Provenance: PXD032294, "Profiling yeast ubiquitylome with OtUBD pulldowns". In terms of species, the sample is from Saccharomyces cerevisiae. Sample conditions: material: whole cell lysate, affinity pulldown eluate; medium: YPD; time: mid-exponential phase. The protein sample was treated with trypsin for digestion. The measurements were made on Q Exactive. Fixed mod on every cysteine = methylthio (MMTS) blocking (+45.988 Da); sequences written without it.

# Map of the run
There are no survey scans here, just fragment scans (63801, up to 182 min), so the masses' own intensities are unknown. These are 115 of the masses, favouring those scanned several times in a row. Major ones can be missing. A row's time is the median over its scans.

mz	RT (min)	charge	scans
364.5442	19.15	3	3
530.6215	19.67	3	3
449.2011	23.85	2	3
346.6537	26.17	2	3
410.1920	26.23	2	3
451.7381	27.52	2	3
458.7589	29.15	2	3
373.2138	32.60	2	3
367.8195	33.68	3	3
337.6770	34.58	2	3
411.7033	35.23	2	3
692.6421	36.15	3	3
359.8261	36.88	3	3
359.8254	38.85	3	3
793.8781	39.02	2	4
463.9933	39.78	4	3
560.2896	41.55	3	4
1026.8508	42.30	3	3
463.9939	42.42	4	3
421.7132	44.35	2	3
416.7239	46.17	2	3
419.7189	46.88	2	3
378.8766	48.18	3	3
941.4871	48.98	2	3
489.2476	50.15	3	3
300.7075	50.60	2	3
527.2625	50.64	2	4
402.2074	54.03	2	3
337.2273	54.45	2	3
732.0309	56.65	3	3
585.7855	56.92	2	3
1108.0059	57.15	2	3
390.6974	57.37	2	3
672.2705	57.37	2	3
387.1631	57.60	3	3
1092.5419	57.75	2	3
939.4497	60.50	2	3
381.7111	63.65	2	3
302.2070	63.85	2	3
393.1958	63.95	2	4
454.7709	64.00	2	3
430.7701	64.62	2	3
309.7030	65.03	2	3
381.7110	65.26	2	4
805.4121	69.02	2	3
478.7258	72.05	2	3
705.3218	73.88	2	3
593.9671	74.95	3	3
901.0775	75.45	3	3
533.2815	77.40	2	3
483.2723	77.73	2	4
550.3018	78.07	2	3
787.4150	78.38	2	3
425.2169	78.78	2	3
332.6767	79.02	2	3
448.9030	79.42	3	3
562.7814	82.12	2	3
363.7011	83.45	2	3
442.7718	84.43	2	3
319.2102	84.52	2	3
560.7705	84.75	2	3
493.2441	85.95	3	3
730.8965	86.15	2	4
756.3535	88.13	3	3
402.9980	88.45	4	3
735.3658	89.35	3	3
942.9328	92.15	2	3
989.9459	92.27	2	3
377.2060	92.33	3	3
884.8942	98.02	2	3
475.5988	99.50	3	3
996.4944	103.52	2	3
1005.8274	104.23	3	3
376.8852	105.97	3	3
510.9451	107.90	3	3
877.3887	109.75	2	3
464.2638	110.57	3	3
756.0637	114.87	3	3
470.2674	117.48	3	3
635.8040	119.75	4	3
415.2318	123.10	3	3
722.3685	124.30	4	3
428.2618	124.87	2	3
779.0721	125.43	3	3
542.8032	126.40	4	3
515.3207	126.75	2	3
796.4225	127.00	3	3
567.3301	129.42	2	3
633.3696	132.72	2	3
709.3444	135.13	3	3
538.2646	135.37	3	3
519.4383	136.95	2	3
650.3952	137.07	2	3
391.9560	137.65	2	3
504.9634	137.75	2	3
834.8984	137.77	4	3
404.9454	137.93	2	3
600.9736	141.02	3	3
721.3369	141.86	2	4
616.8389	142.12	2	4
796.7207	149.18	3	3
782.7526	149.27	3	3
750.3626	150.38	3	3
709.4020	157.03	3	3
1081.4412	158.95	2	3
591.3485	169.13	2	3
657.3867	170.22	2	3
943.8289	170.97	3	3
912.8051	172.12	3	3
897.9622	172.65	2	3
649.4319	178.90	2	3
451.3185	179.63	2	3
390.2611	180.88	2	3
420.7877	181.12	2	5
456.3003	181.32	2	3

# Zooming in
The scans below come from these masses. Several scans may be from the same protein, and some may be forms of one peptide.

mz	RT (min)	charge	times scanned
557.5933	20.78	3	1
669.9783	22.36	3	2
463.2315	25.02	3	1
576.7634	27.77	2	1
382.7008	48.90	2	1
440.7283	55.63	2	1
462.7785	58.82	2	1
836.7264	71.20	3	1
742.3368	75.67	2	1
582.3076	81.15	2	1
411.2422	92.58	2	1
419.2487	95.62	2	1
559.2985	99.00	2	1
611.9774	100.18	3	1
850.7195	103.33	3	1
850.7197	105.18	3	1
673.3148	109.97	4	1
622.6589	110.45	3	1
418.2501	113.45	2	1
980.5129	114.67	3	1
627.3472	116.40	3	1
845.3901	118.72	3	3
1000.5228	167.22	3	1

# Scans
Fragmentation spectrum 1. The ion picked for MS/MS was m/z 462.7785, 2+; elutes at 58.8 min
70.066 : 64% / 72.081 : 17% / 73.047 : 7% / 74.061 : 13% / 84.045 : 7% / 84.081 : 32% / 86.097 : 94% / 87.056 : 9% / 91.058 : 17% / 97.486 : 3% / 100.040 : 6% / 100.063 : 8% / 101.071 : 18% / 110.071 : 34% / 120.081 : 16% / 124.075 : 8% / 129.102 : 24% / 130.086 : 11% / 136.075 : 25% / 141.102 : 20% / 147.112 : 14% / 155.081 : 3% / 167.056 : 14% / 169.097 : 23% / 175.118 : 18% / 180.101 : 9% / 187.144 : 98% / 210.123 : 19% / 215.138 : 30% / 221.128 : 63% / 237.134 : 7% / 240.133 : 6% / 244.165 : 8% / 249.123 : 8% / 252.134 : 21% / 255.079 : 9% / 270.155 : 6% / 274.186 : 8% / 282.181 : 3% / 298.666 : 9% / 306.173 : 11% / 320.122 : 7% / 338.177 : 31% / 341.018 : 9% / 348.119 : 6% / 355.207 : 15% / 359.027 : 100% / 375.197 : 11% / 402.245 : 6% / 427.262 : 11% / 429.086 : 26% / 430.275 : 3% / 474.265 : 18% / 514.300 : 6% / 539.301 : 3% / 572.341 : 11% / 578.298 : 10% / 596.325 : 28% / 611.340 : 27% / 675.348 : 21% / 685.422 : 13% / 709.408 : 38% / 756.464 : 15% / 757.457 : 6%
Interpretation: APAIINTPK
Match confidence: 0.99
Source protein: MAP kinase kinase PBS2 (PBS2, P08018)
Fragment ions:
imm(P)	70.07
imm(T)	74.06
imm(K-NH3)	84.08
imm(L/I)	86.10
imm(N)	87.06
y1-H2O	129.10
y1-NH3	130.09
a2	141.10
y1	147.11
b2	169.10
y4-H2O++	221.13
b3	240.13
y2	244.17
int PAI	282.18
y8++	427.26
y5	572.34
y6	685.42
y7	756.46

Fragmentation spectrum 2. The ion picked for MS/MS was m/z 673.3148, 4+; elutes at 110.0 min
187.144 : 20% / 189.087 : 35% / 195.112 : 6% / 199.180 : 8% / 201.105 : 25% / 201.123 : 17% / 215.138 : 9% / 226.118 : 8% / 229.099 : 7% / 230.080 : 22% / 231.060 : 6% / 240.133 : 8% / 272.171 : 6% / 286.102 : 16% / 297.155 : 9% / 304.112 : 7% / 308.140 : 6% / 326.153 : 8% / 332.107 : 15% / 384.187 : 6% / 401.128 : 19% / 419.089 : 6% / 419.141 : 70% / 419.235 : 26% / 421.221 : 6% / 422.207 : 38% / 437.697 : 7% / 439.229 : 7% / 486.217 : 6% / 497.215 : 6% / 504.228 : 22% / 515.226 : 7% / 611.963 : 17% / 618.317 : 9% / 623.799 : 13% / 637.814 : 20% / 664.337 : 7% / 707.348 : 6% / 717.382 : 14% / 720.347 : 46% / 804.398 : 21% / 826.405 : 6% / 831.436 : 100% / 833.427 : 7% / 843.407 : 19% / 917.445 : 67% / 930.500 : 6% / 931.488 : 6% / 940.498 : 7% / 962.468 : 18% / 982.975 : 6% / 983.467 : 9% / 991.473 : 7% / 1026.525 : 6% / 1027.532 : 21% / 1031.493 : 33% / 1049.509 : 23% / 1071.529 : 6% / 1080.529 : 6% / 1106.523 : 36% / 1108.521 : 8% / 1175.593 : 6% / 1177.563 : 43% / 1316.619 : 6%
Interpretation: STDDIPPMPEGHQLTIDYYEGRR
Match confidence: 0.90
Source protein: Phosphate permease PHO89 (PHO89, P38361)
Fragment ions:
b2	189.09
b3-H2O	286.10
b3	304.11
int PPM	326.15
int TDD	332.11
b4-H2O	401.13
b4	419.14
y6++	422.21
y15+++	611.96
y18+++	720.35
y13++	804.40
y6	843.41
y15++	917.45
y16++	982.98
y17++	1031.49
y8	1071.53

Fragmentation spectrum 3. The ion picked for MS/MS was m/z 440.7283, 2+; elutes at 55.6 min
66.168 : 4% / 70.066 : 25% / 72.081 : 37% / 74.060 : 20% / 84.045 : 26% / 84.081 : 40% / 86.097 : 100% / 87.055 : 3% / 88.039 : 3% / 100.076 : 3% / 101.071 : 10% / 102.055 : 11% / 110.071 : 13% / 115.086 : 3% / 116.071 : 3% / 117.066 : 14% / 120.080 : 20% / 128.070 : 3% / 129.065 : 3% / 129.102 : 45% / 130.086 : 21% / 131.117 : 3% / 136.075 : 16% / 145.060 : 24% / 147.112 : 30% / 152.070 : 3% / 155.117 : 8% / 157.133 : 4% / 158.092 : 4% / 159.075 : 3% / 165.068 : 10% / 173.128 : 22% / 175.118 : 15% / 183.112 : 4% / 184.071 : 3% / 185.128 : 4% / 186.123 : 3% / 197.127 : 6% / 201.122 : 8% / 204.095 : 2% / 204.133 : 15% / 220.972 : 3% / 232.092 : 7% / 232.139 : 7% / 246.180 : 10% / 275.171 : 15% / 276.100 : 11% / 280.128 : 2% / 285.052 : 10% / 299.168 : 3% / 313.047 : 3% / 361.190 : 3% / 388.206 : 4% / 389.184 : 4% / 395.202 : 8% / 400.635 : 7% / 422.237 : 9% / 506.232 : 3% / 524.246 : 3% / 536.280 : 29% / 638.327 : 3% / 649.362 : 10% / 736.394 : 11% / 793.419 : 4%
Interpretation: SGSLNFAGK
Match confidence: 0.99
Source protein: MAP kinase kinase PBS2 (PBS2, P08018)
Fragment ions:
imm(K-NH3)	84.08
imm(L/I)	86.10
imm(N)	87.06
int AG-CO	101.07
a2	117.07
imm(F)	120.08
int AG	129.07
y1-H2O	129.10
y1-NH3	130.09
b2	145.06
y1	147.11
int SL-CO	173.13
int SL-H2O	183.11
y2-H2O	186.12
int SL	201.12
a3	204.10
y2	204.13
b3	232.09
y3	275.17
y8-H2O++	388.21
y4	422.24
y5	536.28
y6	649.36
y7	736.39
y8	793.42

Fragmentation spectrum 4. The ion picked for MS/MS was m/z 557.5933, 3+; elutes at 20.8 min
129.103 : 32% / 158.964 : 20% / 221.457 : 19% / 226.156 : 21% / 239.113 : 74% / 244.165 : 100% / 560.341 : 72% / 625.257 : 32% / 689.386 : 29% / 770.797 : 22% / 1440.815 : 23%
Interpretation: THDVGDEGGNESTKPK
Match confidence: 0.90
Source protein: Serine/threonine-protein kinase PTK2/STK2 (PTK2, P47116)
Fragment ions:
y1-H2O	129.10
y2-H2O	226.16
b2	239.11
y2	244.17
y5	560.34
b6	625.26
y6	689.39

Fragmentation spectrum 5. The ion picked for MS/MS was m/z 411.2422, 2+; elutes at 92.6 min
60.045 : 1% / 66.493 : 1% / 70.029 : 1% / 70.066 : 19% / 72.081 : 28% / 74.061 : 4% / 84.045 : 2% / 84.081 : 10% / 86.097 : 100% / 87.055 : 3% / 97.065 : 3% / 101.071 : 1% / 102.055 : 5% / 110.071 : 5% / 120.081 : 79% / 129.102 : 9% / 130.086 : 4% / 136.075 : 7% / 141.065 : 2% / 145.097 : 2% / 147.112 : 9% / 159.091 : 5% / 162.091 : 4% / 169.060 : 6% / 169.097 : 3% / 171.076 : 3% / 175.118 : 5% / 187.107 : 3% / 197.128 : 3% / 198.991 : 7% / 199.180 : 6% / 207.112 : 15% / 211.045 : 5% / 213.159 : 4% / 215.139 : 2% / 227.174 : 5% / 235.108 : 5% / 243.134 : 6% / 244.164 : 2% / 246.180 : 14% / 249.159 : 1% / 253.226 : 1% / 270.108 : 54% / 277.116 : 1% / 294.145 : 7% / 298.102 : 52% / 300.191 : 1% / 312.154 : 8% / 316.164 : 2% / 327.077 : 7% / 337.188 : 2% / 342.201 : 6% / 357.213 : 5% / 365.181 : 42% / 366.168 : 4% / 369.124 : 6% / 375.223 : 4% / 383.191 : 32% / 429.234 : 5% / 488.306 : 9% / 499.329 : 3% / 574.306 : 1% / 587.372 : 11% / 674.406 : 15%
Interpretation: FSVLEVK
Match confidence: 0.99
Source protein: Phosphate permease PHO89 (PHO89, P38361)
Fragment ions:
imm(S)	60.05
imm(V)	72.08
imm(E-H2O)	84.05
imm(K-NH3)	84.08
imm(L/I)	86.10
imm(E)	102.06
imm(F)	120.08
y1-H2O	129.10
y1-NH3	130.09
y1	147.11
int SV-H2O	169.10
int SV	187.11
a2	207.11
int VL	213.16
int LE-CO	215.14
b2	235.11
int LE	243.13
y2	246.18
int SVL	300.19
b3-H2O	316.16
int VLE	342.20
y3-H2O	357.21
y3	375.22
int SVLE	429.23
y4	488.31
y5	587.37
y6	674.41

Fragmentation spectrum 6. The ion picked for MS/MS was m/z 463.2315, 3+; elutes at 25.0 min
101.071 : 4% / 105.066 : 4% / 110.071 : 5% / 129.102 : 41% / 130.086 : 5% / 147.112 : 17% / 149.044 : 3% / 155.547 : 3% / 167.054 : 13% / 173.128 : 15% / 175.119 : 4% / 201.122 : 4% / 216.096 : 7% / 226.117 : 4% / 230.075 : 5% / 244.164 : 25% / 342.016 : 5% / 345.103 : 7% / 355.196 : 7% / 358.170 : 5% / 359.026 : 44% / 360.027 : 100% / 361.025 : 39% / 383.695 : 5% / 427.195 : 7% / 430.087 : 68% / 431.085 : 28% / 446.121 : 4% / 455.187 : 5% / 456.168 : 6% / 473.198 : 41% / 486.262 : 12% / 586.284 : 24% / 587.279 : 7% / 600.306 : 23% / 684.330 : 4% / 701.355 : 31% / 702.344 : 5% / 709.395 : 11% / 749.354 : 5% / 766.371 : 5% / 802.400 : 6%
Interpretation: KNDDITTNNQPK
Match confidence: 0.99
Source protein: Protein SVP26 (SVP26, P38869)
Fragment ions:
imm(Q)	101.07
y1-H2O	129.10
y1-NH3	130.09
y1	147.11
b2-NH3	226.12
y2	244.16
int NDD	345.10
y3-NH3	355.20
b3	358.17
b4-H2O	455.19
b4-NH3	456.17
b4	473.20
y4	486.26
b5	586.28
y5	600.31
y6-NH3	684.33
y6	701.36
y7	802.40

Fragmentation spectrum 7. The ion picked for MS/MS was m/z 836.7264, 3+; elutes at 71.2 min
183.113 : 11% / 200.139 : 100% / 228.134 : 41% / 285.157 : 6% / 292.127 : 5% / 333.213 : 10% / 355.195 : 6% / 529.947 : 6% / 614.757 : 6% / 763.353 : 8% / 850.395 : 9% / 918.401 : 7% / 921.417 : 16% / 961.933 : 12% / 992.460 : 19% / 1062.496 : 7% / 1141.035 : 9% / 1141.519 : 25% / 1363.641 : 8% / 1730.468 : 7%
Interpretation: NLGTTVSVEDEENKAASNSNDSVK
Match confidence: 0.90
Source protein: Phosphate permease PHO89 (PHO89, P38361)
Fragment ions:
a2	200.14
b2	228.13
b3	285.16
y3	333.21
y7	763.35
y8	850.40
y17++	918.40
y9	921.42
y18++	961.93
y10	992.46
y22++	1141.04
y13	1363.64

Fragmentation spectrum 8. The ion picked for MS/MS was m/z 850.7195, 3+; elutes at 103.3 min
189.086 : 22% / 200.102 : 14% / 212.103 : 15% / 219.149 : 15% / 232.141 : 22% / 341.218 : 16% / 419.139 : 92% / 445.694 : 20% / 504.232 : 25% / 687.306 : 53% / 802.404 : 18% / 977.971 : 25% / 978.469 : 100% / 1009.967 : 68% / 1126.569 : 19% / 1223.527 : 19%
Interpretation: STDDIPPM(+15.99)PEGHQLTIDYYEGR
Match confidence: 0.60
Source protein: Phosphate permease PHO89 (PHO89, P38361), if the peptide is right
Fragment ions:
b2	189.09
y2	232.14
b4	419.14
y5	687.31
y17-CH4SO++	977.97
y17++	1009.97

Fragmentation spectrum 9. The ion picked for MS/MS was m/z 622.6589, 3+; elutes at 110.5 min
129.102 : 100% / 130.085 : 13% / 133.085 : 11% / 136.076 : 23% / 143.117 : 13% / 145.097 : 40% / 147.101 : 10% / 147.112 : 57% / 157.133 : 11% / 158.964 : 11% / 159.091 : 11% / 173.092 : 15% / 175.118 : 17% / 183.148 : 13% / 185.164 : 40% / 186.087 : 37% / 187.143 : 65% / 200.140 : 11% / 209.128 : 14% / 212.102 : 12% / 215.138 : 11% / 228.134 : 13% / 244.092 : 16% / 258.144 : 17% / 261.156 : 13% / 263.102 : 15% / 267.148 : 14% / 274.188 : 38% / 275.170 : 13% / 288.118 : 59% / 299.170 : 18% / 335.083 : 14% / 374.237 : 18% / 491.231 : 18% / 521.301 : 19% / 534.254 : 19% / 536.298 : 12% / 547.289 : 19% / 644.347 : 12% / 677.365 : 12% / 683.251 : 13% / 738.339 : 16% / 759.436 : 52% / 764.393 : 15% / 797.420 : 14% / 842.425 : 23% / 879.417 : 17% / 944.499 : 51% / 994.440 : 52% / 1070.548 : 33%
Interpretation: LVKPSSFIDDNEFVQK
Match confidence: 0.99
Source protein: Polyphosphatidylinositol phosphatase INP52 (INP52, P50942)
Fragment ions:
y1-H2O	129.10
y1-NH3	130.09
y1	147.11
a2	185.16
y2-NH3	258.14
y4++	261.16
y2	275.17
y3	374.24
y4	521.30
b7	759.44
y6	764.39
y7	879.42
y8	994.44

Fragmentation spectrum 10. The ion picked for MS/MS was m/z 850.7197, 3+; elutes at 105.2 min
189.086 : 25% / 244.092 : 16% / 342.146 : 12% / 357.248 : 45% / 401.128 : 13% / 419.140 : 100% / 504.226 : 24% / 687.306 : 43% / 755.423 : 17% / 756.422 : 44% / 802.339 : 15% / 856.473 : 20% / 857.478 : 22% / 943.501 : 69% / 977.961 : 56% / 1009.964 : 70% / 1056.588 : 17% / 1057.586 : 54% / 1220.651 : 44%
Interpretation: STDDIPPM(+15.99)PEGHQLTIDYYEGR
Match confidence: 0.60
Source protein: Phosphate permease PHO89 (PHO89, P38361), if the peptide is right
Fragment ions:
b2	189.09
int PPM(+15.99)	342.15
b4-H2O	401.13
b4	419.14
y5	687.31
y6	802.34
y17-CH4SO++	977.96
y17++	1009.96

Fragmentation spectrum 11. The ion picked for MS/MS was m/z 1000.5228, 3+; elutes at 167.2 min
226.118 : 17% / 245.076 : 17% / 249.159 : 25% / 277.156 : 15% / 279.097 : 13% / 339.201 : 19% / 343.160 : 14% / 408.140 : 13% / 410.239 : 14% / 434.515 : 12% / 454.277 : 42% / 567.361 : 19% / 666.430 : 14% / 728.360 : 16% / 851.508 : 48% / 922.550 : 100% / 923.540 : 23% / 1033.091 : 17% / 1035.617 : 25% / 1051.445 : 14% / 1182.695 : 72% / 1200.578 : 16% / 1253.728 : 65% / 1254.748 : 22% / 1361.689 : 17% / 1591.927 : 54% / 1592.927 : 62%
Interpretation: IYDESSEIGGIDEPQLAFIANAVIHGLK
Match confidence: 0.90
Source protein: MAP kinase kinase PBS2 (PBS2, P08018)
Fragment ions:
int PQ	226.12
int DE	245.08
a2	249.16
b2	277.16
int YD	279.10
int PQL	339.20
int GGID	343.16
int YDE	408.14
int PQLA	410.24
y4	454.28
y5	567.36
y6	666.43
y8	851.51
y9	922.55
y10	1035.62
b10	1051.45
y11	1182.70
y12	1253.73
y15	1591.93
y15 M+1	1592.93

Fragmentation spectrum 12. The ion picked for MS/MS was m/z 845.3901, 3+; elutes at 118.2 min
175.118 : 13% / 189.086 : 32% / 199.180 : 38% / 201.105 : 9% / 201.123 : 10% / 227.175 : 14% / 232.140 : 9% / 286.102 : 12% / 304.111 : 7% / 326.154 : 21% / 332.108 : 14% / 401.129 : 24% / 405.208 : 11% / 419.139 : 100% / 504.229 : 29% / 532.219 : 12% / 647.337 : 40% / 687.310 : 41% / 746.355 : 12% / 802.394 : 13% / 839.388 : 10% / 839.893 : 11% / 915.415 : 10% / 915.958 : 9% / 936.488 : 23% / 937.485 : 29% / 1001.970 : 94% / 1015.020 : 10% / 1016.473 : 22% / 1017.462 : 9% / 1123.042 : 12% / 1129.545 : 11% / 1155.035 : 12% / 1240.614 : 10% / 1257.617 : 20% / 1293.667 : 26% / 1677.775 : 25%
Against scan 2, the neutral mass is about 156.08 Da lighter. The peaks in common include that scan's b2, b3 and b4. Moved by the same mass, divided by the ion's charge: that scan's y6 to 687.31 (y5 here), y15++ to 839.39 (y14++ here).
Interpretation: STDDIPPMPEGHQLTIDYYEGR
Match confidence: 0.99
Source protein: Phosphate permease PHO89 (PHO89, P38361)
Fragment ions:
y1	175.12
b2	189.09
y2	232.14
b3-H2O	286.10
b3	304.11
int PPM	326.15
int TDD	332.11
b4-H2O	401.13
b4	419.14
a5	504.23
b5	532.22
y5	687.31
y14++	839.39
y14++ M+1	839.89
y7	915.42
y17++	1001.97
y8	1016.47
y9	1129.55
y10	1257.62
y14	1677.78

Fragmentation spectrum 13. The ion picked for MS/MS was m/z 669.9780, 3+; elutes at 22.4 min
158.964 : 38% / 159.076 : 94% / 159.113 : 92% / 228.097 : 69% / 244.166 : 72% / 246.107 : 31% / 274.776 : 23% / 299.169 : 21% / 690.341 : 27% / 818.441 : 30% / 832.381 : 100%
Interpretation: SASVGSNQSEQDKGSSQSPK
Match confidence: 0.90
Source protein: MAP kinase kinase PBS2 (PBS2, P08018)
Fragment ions:
b2	159.08
b3-H2O	228.10
y2	244.17
b3	246.11
y7	690.34
y8	818.44
y16++	832.38

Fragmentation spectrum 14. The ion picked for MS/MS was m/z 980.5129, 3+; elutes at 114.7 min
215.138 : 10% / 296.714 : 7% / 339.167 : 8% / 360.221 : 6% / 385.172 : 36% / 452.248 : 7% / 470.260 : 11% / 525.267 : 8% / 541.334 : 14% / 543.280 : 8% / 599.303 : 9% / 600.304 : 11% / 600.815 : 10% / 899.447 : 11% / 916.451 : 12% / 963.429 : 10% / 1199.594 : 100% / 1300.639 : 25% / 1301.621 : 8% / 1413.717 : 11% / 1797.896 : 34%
Interpretation: ITATTIGVNTGLPATDITPSVSNTASATHK
Match confidence: 0.60
Source protein: MAP kinase kinase PBS2 (PBS2, P08018), if the peptide is right
Fragment ions:
b2	215.14
int PATD	385.17
b5-H2O	470.26
y5-H2O	525.27
y5	543.28
int PATDIT	599.30
y12++	600.30
y18++	899.45
y9	916.45
y12	1199.59
y13	1300.64
y14	1413.72
y18	1797.90

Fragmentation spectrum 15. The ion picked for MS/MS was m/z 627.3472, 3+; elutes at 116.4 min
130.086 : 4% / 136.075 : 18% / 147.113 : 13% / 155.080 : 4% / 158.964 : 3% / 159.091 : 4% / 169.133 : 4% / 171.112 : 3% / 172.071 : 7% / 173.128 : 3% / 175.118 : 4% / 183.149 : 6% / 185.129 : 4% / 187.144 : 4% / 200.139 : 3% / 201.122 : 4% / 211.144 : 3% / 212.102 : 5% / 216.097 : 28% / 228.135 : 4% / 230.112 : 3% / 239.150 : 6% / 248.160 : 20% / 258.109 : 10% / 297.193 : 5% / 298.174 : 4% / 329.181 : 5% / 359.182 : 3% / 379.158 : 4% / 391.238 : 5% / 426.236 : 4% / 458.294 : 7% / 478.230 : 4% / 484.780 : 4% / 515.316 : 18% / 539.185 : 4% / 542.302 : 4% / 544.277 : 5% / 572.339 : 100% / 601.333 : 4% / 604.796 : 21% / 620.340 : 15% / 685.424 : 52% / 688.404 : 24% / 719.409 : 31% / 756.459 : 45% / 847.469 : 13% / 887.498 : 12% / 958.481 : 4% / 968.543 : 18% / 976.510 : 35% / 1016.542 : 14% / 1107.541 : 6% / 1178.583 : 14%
Interpretation: unassigned

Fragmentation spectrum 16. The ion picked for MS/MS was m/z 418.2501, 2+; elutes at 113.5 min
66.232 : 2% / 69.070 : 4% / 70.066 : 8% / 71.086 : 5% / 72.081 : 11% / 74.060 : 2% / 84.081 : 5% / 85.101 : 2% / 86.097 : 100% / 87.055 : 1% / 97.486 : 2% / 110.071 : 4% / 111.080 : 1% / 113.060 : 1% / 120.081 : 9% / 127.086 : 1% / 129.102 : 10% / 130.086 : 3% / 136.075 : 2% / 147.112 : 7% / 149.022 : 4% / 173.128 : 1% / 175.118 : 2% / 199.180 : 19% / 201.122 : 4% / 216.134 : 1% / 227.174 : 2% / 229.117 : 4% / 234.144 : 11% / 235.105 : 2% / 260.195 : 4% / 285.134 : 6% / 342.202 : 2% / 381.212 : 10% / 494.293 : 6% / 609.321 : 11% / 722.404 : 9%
Interpretation: ILDIFSK
Match confidence: 0.99
Source protein: Nucleolar pre-ribosomal-associated protein 2 (URB2, P47108)
Fragment ions:
imm(K-NH3)	84.08
imm(L/I)	86.10
imm(F)	120.08
y1-H2O	129.10
y1-NH3	130.09
y1	147.11
a2	199.18
int LD-CO	201.12
y2-H2O	216.13
b2	227.17
int LD	229.12
y2	234.14
int FS	235.11
b3	342.20
y3	381.21
y4	494.29
y5	609.32
y6	722.40

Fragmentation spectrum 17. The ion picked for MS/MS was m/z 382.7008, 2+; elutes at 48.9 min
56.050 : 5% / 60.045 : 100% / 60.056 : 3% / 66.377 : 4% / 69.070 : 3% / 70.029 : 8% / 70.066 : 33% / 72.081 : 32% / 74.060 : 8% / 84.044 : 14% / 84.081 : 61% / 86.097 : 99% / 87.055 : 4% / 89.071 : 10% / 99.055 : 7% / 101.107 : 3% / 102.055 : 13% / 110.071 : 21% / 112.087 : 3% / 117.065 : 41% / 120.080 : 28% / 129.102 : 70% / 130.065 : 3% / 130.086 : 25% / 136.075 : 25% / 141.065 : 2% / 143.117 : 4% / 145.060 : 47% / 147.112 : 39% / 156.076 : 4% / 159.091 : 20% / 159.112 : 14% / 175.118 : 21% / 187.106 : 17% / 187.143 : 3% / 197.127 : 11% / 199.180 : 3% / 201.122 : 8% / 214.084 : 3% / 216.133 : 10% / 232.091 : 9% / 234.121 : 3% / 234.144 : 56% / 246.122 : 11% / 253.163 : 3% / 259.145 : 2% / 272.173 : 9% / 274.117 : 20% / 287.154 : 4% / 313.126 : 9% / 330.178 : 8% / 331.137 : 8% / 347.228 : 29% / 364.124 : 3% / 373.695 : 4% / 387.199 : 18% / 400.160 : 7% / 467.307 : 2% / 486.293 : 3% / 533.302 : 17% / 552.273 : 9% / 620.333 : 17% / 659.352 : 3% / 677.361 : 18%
Interpretation: SGSWISK
Match confidence: 0.99
Source protein: High-affinity glucose transporter HXT2 (HXT2, P23585)
Fragment ions:
a1	60.05
imm(K-NH3)	84.08
imm(L/I)	86.10
imm(K)	101.11
a2	117.07
y1-H2O	129.10
y1-NH3	130.09
b2	145.06
y1	147.11
imm(W)	159.09
int IS	201.12
b3-H2O	214.08
y2-H2O	216.13
b3	232.09
y2	234.14
int SW-CO	246.12
int SW	274.12
int GSW-H2O	313.13
y6-H2O++	330.18
int GSW	331.14
y3	347.23
precursor-H2O++	373.70
int SWI	387.20
b4-H2O	400.16
y4	533.30
y5	620.33
y6-H2O	659.35
y6	677.36

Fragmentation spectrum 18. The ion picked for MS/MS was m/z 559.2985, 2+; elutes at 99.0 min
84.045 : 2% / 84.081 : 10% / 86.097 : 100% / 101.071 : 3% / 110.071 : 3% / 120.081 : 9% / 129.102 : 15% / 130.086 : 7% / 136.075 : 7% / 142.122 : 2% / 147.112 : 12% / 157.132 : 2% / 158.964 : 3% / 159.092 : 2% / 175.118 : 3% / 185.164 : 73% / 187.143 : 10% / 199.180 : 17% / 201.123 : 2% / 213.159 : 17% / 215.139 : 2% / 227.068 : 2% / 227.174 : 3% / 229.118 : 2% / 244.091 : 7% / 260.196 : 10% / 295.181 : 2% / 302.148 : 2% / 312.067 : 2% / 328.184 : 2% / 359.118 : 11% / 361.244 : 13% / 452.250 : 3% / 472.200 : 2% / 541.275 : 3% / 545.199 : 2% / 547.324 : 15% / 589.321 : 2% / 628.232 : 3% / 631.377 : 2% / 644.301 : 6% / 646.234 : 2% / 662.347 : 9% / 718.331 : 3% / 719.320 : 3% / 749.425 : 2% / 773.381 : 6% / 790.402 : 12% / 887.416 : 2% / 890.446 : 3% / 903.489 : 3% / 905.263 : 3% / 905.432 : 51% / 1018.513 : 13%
Interpretation: VLDQDWTLK
Match confidence: 0.99
Source protein: Phosphate permease PHO89 (PHO89, P38361)
Fragment ions:
imm(Q-NH3)	84.05
imm(K-NH3)	84.08
imm(L/I)	86.10
imm(Q)	101.07
y1-H2O	129.10
y1-NH3	130.09
y1	147.11
imm(W)	159.09
a2	185.16
int TL-CO	187.14
int LD-CO	201.12
b2	213.16
int TL	215.14
int LD	229.12
int DQ	244.09
y2	260.20
b3	328.18
int DQD	359.12
y3	361.24
int LDQD	472.20
int DQDW	545.20
y4	547.32
y5	662.35
y6-NH3	773.38
y6	790.40
y7-H2O	887.42
y7	905.43
y8	1018.51

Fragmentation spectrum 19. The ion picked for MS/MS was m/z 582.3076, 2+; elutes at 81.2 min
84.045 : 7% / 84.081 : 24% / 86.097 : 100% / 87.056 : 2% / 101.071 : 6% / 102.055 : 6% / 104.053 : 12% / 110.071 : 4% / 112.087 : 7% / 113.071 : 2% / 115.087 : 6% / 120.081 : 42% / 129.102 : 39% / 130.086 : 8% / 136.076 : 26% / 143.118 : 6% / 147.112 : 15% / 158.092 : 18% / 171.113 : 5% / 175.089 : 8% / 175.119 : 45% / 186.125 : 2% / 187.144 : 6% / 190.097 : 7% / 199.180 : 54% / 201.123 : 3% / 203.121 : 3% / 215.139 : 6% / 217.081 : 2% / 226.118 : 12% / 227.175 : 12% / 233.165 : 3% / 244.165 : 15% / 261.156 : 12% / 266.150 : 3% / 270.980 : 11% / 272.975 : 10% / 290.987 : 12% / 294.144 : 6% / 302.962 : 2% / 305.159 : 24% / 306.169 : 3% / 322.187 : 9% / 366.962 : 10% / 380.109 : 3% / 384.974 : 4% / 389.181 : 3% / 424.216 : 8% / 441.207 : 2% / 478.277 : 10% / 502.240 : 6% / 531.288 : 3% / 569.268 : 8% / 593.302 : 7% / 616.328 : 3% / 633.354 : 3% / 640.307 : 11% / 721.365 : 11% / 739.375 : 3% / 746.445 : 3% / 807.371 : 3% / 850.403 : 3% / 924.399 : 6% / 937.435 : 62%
Interpretation: LISEQDGVFR
Match confidence: 0.99
Source protein: Polyphosphatidylinositol phosphatase INP52 (INP52, P50942)
Fragment ions:
imm(E-H2O)	84.05
imm(L/I)	86.10
imm(Q)	101.07
imm(E)	102.06
imm(R-NH3)	112.09
imm(F)	120.08
y1-NH3	158.09
y1	175.12
a2	199.18
int IS	201.12
int SE	217.08
b2	227.18
y2-NH3	305.16
y2	322.19
y4	478.28
y5	593.30
y6	721.37
y7	850.40
y8	937.44

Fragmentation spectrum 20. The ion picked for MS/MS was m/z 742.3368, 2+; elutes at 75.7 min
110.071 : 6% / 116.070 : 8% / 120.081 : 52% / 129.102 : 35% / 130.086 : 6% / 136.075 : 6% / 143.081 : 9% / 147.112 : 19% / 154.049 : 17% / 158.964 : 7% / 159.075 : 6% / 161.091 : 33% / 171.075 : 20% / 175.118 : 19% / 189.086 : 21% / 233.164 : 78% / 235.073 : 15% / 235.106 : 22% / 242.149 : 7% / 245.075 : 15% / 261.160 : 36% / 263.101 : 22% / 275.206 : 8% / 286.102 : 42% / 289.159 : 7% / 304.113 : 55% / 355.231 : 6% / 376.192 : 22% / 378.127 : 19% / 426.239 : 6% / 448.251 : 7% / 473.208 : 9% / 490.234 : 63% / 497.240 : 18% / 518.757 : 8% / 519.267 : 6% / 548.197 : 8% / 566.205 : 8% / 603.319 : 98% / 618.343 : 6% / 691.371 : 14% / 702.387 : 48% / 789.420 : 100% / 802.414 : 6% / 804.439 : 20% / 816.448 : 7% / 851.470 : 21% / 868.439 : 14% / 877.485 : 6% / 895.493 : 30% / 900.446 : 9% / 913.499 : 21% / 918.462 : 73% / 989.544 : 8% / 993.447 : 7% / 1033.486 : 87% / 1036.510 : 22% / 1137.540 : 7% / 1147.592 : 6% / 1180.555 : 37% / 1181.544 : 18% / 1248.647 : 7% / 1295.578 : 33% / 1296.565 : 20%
Interpretation: TSDFDESVINSNR
Match confidence: 0.99
Source protein: Peroxisomal membrane protein PEX30 (PEX30, Q06169)
Fragment ions:
imm(F)	120.08
a2	161.09
b2-H2O	171.08
y1	175.12
b2	189.09
int DF-CO	235.11
int DE	245.08
int DF	263.10
b3-H2O	286.10
y2	289.16
b3	304.11
y3	376.19
int DFD	378.13
y4-NH3	473.21
y4	490.23
b5-H2O	548.20
b5	566.21
y5	603.32
y6	702.39
y7	789.42
y8-H2O	900.45
y8	918.46
y9	1033.49
y10	1180.56
y11	1295.58

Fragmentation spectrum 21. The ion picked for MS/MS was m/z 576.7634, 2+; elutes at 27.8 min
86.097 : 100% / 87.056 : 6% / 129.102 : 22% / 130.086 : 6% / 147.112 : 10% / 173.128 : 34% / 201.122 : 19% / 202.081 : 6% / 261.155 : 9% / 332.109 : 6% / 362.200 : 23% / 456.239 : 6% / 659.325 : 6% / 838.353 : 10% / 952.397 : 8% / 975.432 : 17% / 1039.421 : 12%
Interpretation: LSNDDM(+15.99)VTNK
Match confidence: 0.99
Source protein: Importin alpha re-exporter (CSE1, P33307)
Fragment ions:
imm(L/I)	86.10
imm(N)	87.06
y1-H2O	129.10
y1-NH3	130.09
y1	147.11
a2	173.13
b2	201.12
int SN	202.08
y2	261.16
y3	362.20
y7	838.35
y8	952.40
y9-CH4SO	975.43
y9	1039.42

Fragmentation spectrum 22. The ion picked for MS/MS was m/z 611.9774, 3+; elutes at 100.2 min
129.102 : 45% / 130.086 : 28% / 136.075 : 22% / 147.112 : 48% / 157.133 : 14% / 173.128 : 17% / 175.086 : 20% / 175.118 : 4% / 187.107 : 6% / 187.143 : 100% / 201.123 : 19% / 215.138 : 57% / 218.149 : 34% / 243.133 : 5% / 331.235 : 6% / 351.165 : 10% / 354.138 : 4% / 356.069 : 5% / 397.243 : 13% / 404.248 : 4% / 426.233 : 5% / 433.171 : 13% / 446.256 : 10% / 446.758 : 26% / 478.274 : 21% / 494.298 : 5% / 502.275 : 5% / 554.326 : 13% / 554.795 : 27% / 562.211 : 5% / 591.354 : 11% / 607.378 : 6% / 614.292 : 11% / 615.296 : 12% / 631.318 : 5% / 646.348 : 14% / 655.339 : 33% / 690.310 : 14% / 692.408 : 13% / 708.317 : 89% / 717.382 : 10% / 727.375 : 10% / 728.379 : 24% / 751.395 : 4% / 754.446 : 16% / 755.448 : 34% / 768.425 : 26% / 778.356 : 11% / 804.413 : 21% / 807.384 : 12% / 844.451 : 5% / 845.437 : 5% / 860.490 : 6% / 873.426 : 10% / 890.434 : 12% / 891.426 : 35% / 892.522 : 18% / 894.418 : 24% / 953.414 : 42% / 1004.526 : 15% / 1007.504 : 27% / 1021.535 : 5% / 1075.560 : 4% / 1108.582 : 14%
Interpretation: DVKPTNILCSANQGTVK
Match confidence: 0.99
Source protein: MAP kinase kinase PBS2 (PBS2, P08018)
Fragment ions:
y1-H2O	129.10
y1-NH3	130.09
y1	147.11
a2	187.11
y4	404.25
y6	646.35
b6	655.34
y7	717.38
b7-NH3	751.40
b7	768.43
y8	804.41
y9	953.41
Probably co-isolated: TLLSVPGYDEK, charge 2, m/z 611.32; its peaks: b2 215.14, y6 708.32, y7 807.38, y8 894.42, y9 1007.50

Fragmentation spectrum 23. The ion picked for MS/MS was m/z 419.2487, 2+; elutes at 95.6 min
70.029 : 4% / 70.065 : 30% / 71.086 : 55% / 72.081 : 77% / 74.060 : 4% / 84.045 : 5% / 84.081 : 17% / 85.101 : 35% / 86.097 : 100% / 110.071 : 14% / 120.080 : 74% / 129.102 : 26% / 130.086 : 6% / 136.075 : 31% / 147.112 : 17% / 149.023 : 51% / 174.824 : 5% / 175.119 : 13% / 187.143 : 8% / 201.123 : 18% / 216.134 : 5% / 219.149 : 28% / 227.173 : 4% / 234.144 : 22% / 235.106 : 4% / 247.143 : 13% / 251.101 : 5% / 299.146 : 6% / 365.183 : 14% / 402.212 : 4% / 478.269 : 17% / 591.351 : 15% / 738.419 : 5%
Interpretation: VFIIMSK
Match confidence: 0.99
Source protein: Nucleolar pre-ribosomal-associated protein 2 (URB2, P47108)
Fragment ions:
imm(V)	72.08
imm(K-NH3)	84.08
imm(L/I)	86.10
imm(F)	120.08
y1-H2O	129.10
y1-NH3	130.09
y1	147.11
y2-H2O	216.13
a2	219.15
int II	227.17
y2	234.14
b2	247.14
y3	365.18
y4	478.27
y5	591.35
y6	738.42

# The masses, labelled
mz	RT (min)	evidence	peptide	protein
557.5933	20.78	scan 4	THDVGDEGGNESTKPK	PTK2
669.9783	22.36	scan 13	SASVGSNQSEQDKGSSQSPK	PBS2
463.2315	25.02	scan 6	KNDDITTNNQPK	SVP26
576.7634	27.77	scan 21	LSNDDM(+15.99)VTNK	CSE1
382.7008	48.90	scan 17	SGSWISK	HXT2
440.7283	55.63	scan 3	SGSLNFAGK	PBS2
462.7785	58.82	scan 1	APAIINTPK	PBS2
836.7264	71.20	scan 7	NLGTTVSVEDEENKAASNSNDSVK	PHO89
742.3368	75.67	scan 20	TSDFDESVINSNR	PEX30
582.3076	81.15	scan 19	LISEQDGVFR	INP52
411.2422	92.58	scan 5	FSVLEVK	PHO89
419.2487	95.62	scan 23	VFIIMSK	URB2
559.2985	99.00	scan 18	VLDQDWTLK	PHO89
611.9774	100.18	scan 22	DVKPTNILCSANQGTVK	PBS2
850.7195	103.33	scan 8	STDDIPPM(+15.99)PEGHQLTIDYYEGR (uncertain)	PHO89, if the peptide is right
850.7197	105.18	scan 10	STDDIPPM(+15.99)PEGHQLTIDYYEGR (uncertain)	PHO89, if the peptide is right
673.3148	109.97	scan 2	STDDIPPMPEGHQLTIDYYEGRR	PHO89
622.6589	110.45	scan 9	LVKPSSFIDDNEFVQK	INP52
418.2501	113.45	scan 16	ILDIFSK	URB2
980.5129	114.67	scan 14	ITATTIGVNTGLPATDITPSVSNTASATHK (uncertain)	PBS2, if the peptide is right
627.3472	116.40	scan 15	not assigned	-
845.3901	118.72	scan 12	STDDIPPMPEGHQLTIDYYEGR	PHO89
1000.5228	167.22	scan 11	IYDESSEIGGIDEPQLAFIANAVIHGLK	PBS2

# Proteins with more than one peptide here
- Scans 1, 3, 11, 13 and 22: 5 peptides of MAP kinase kinase PBS2 (PBS2, P08018). These scans cover residues 66-85, 206-214, 329-337, 446-473 and 485-501 of its 668 residues. Scan 14 may belong here too.
- Scans 2, 5, 7, 12 and 18: 5 peptides of Phosphate permease PHO89 (PHO89, P38361). These scans cover residues 169-175, 248-256 and 270-316 of its 574 residues. Scans 8 and 10 may belong here too.
- Scans 9 and 19: 2 peptides of Polyphosphatidylinositol phosphatase INP52 (INP52, P50942). These scans cover residues 434-443 and 474-489 of its 1183 residues.
- Scans 16 and 23: 2 peptides of Nucleolar pre-ribosomal-associated protein 2 (URB2, P47108). These scans cover residues 826-832 and 923-929 of its 1174 residues.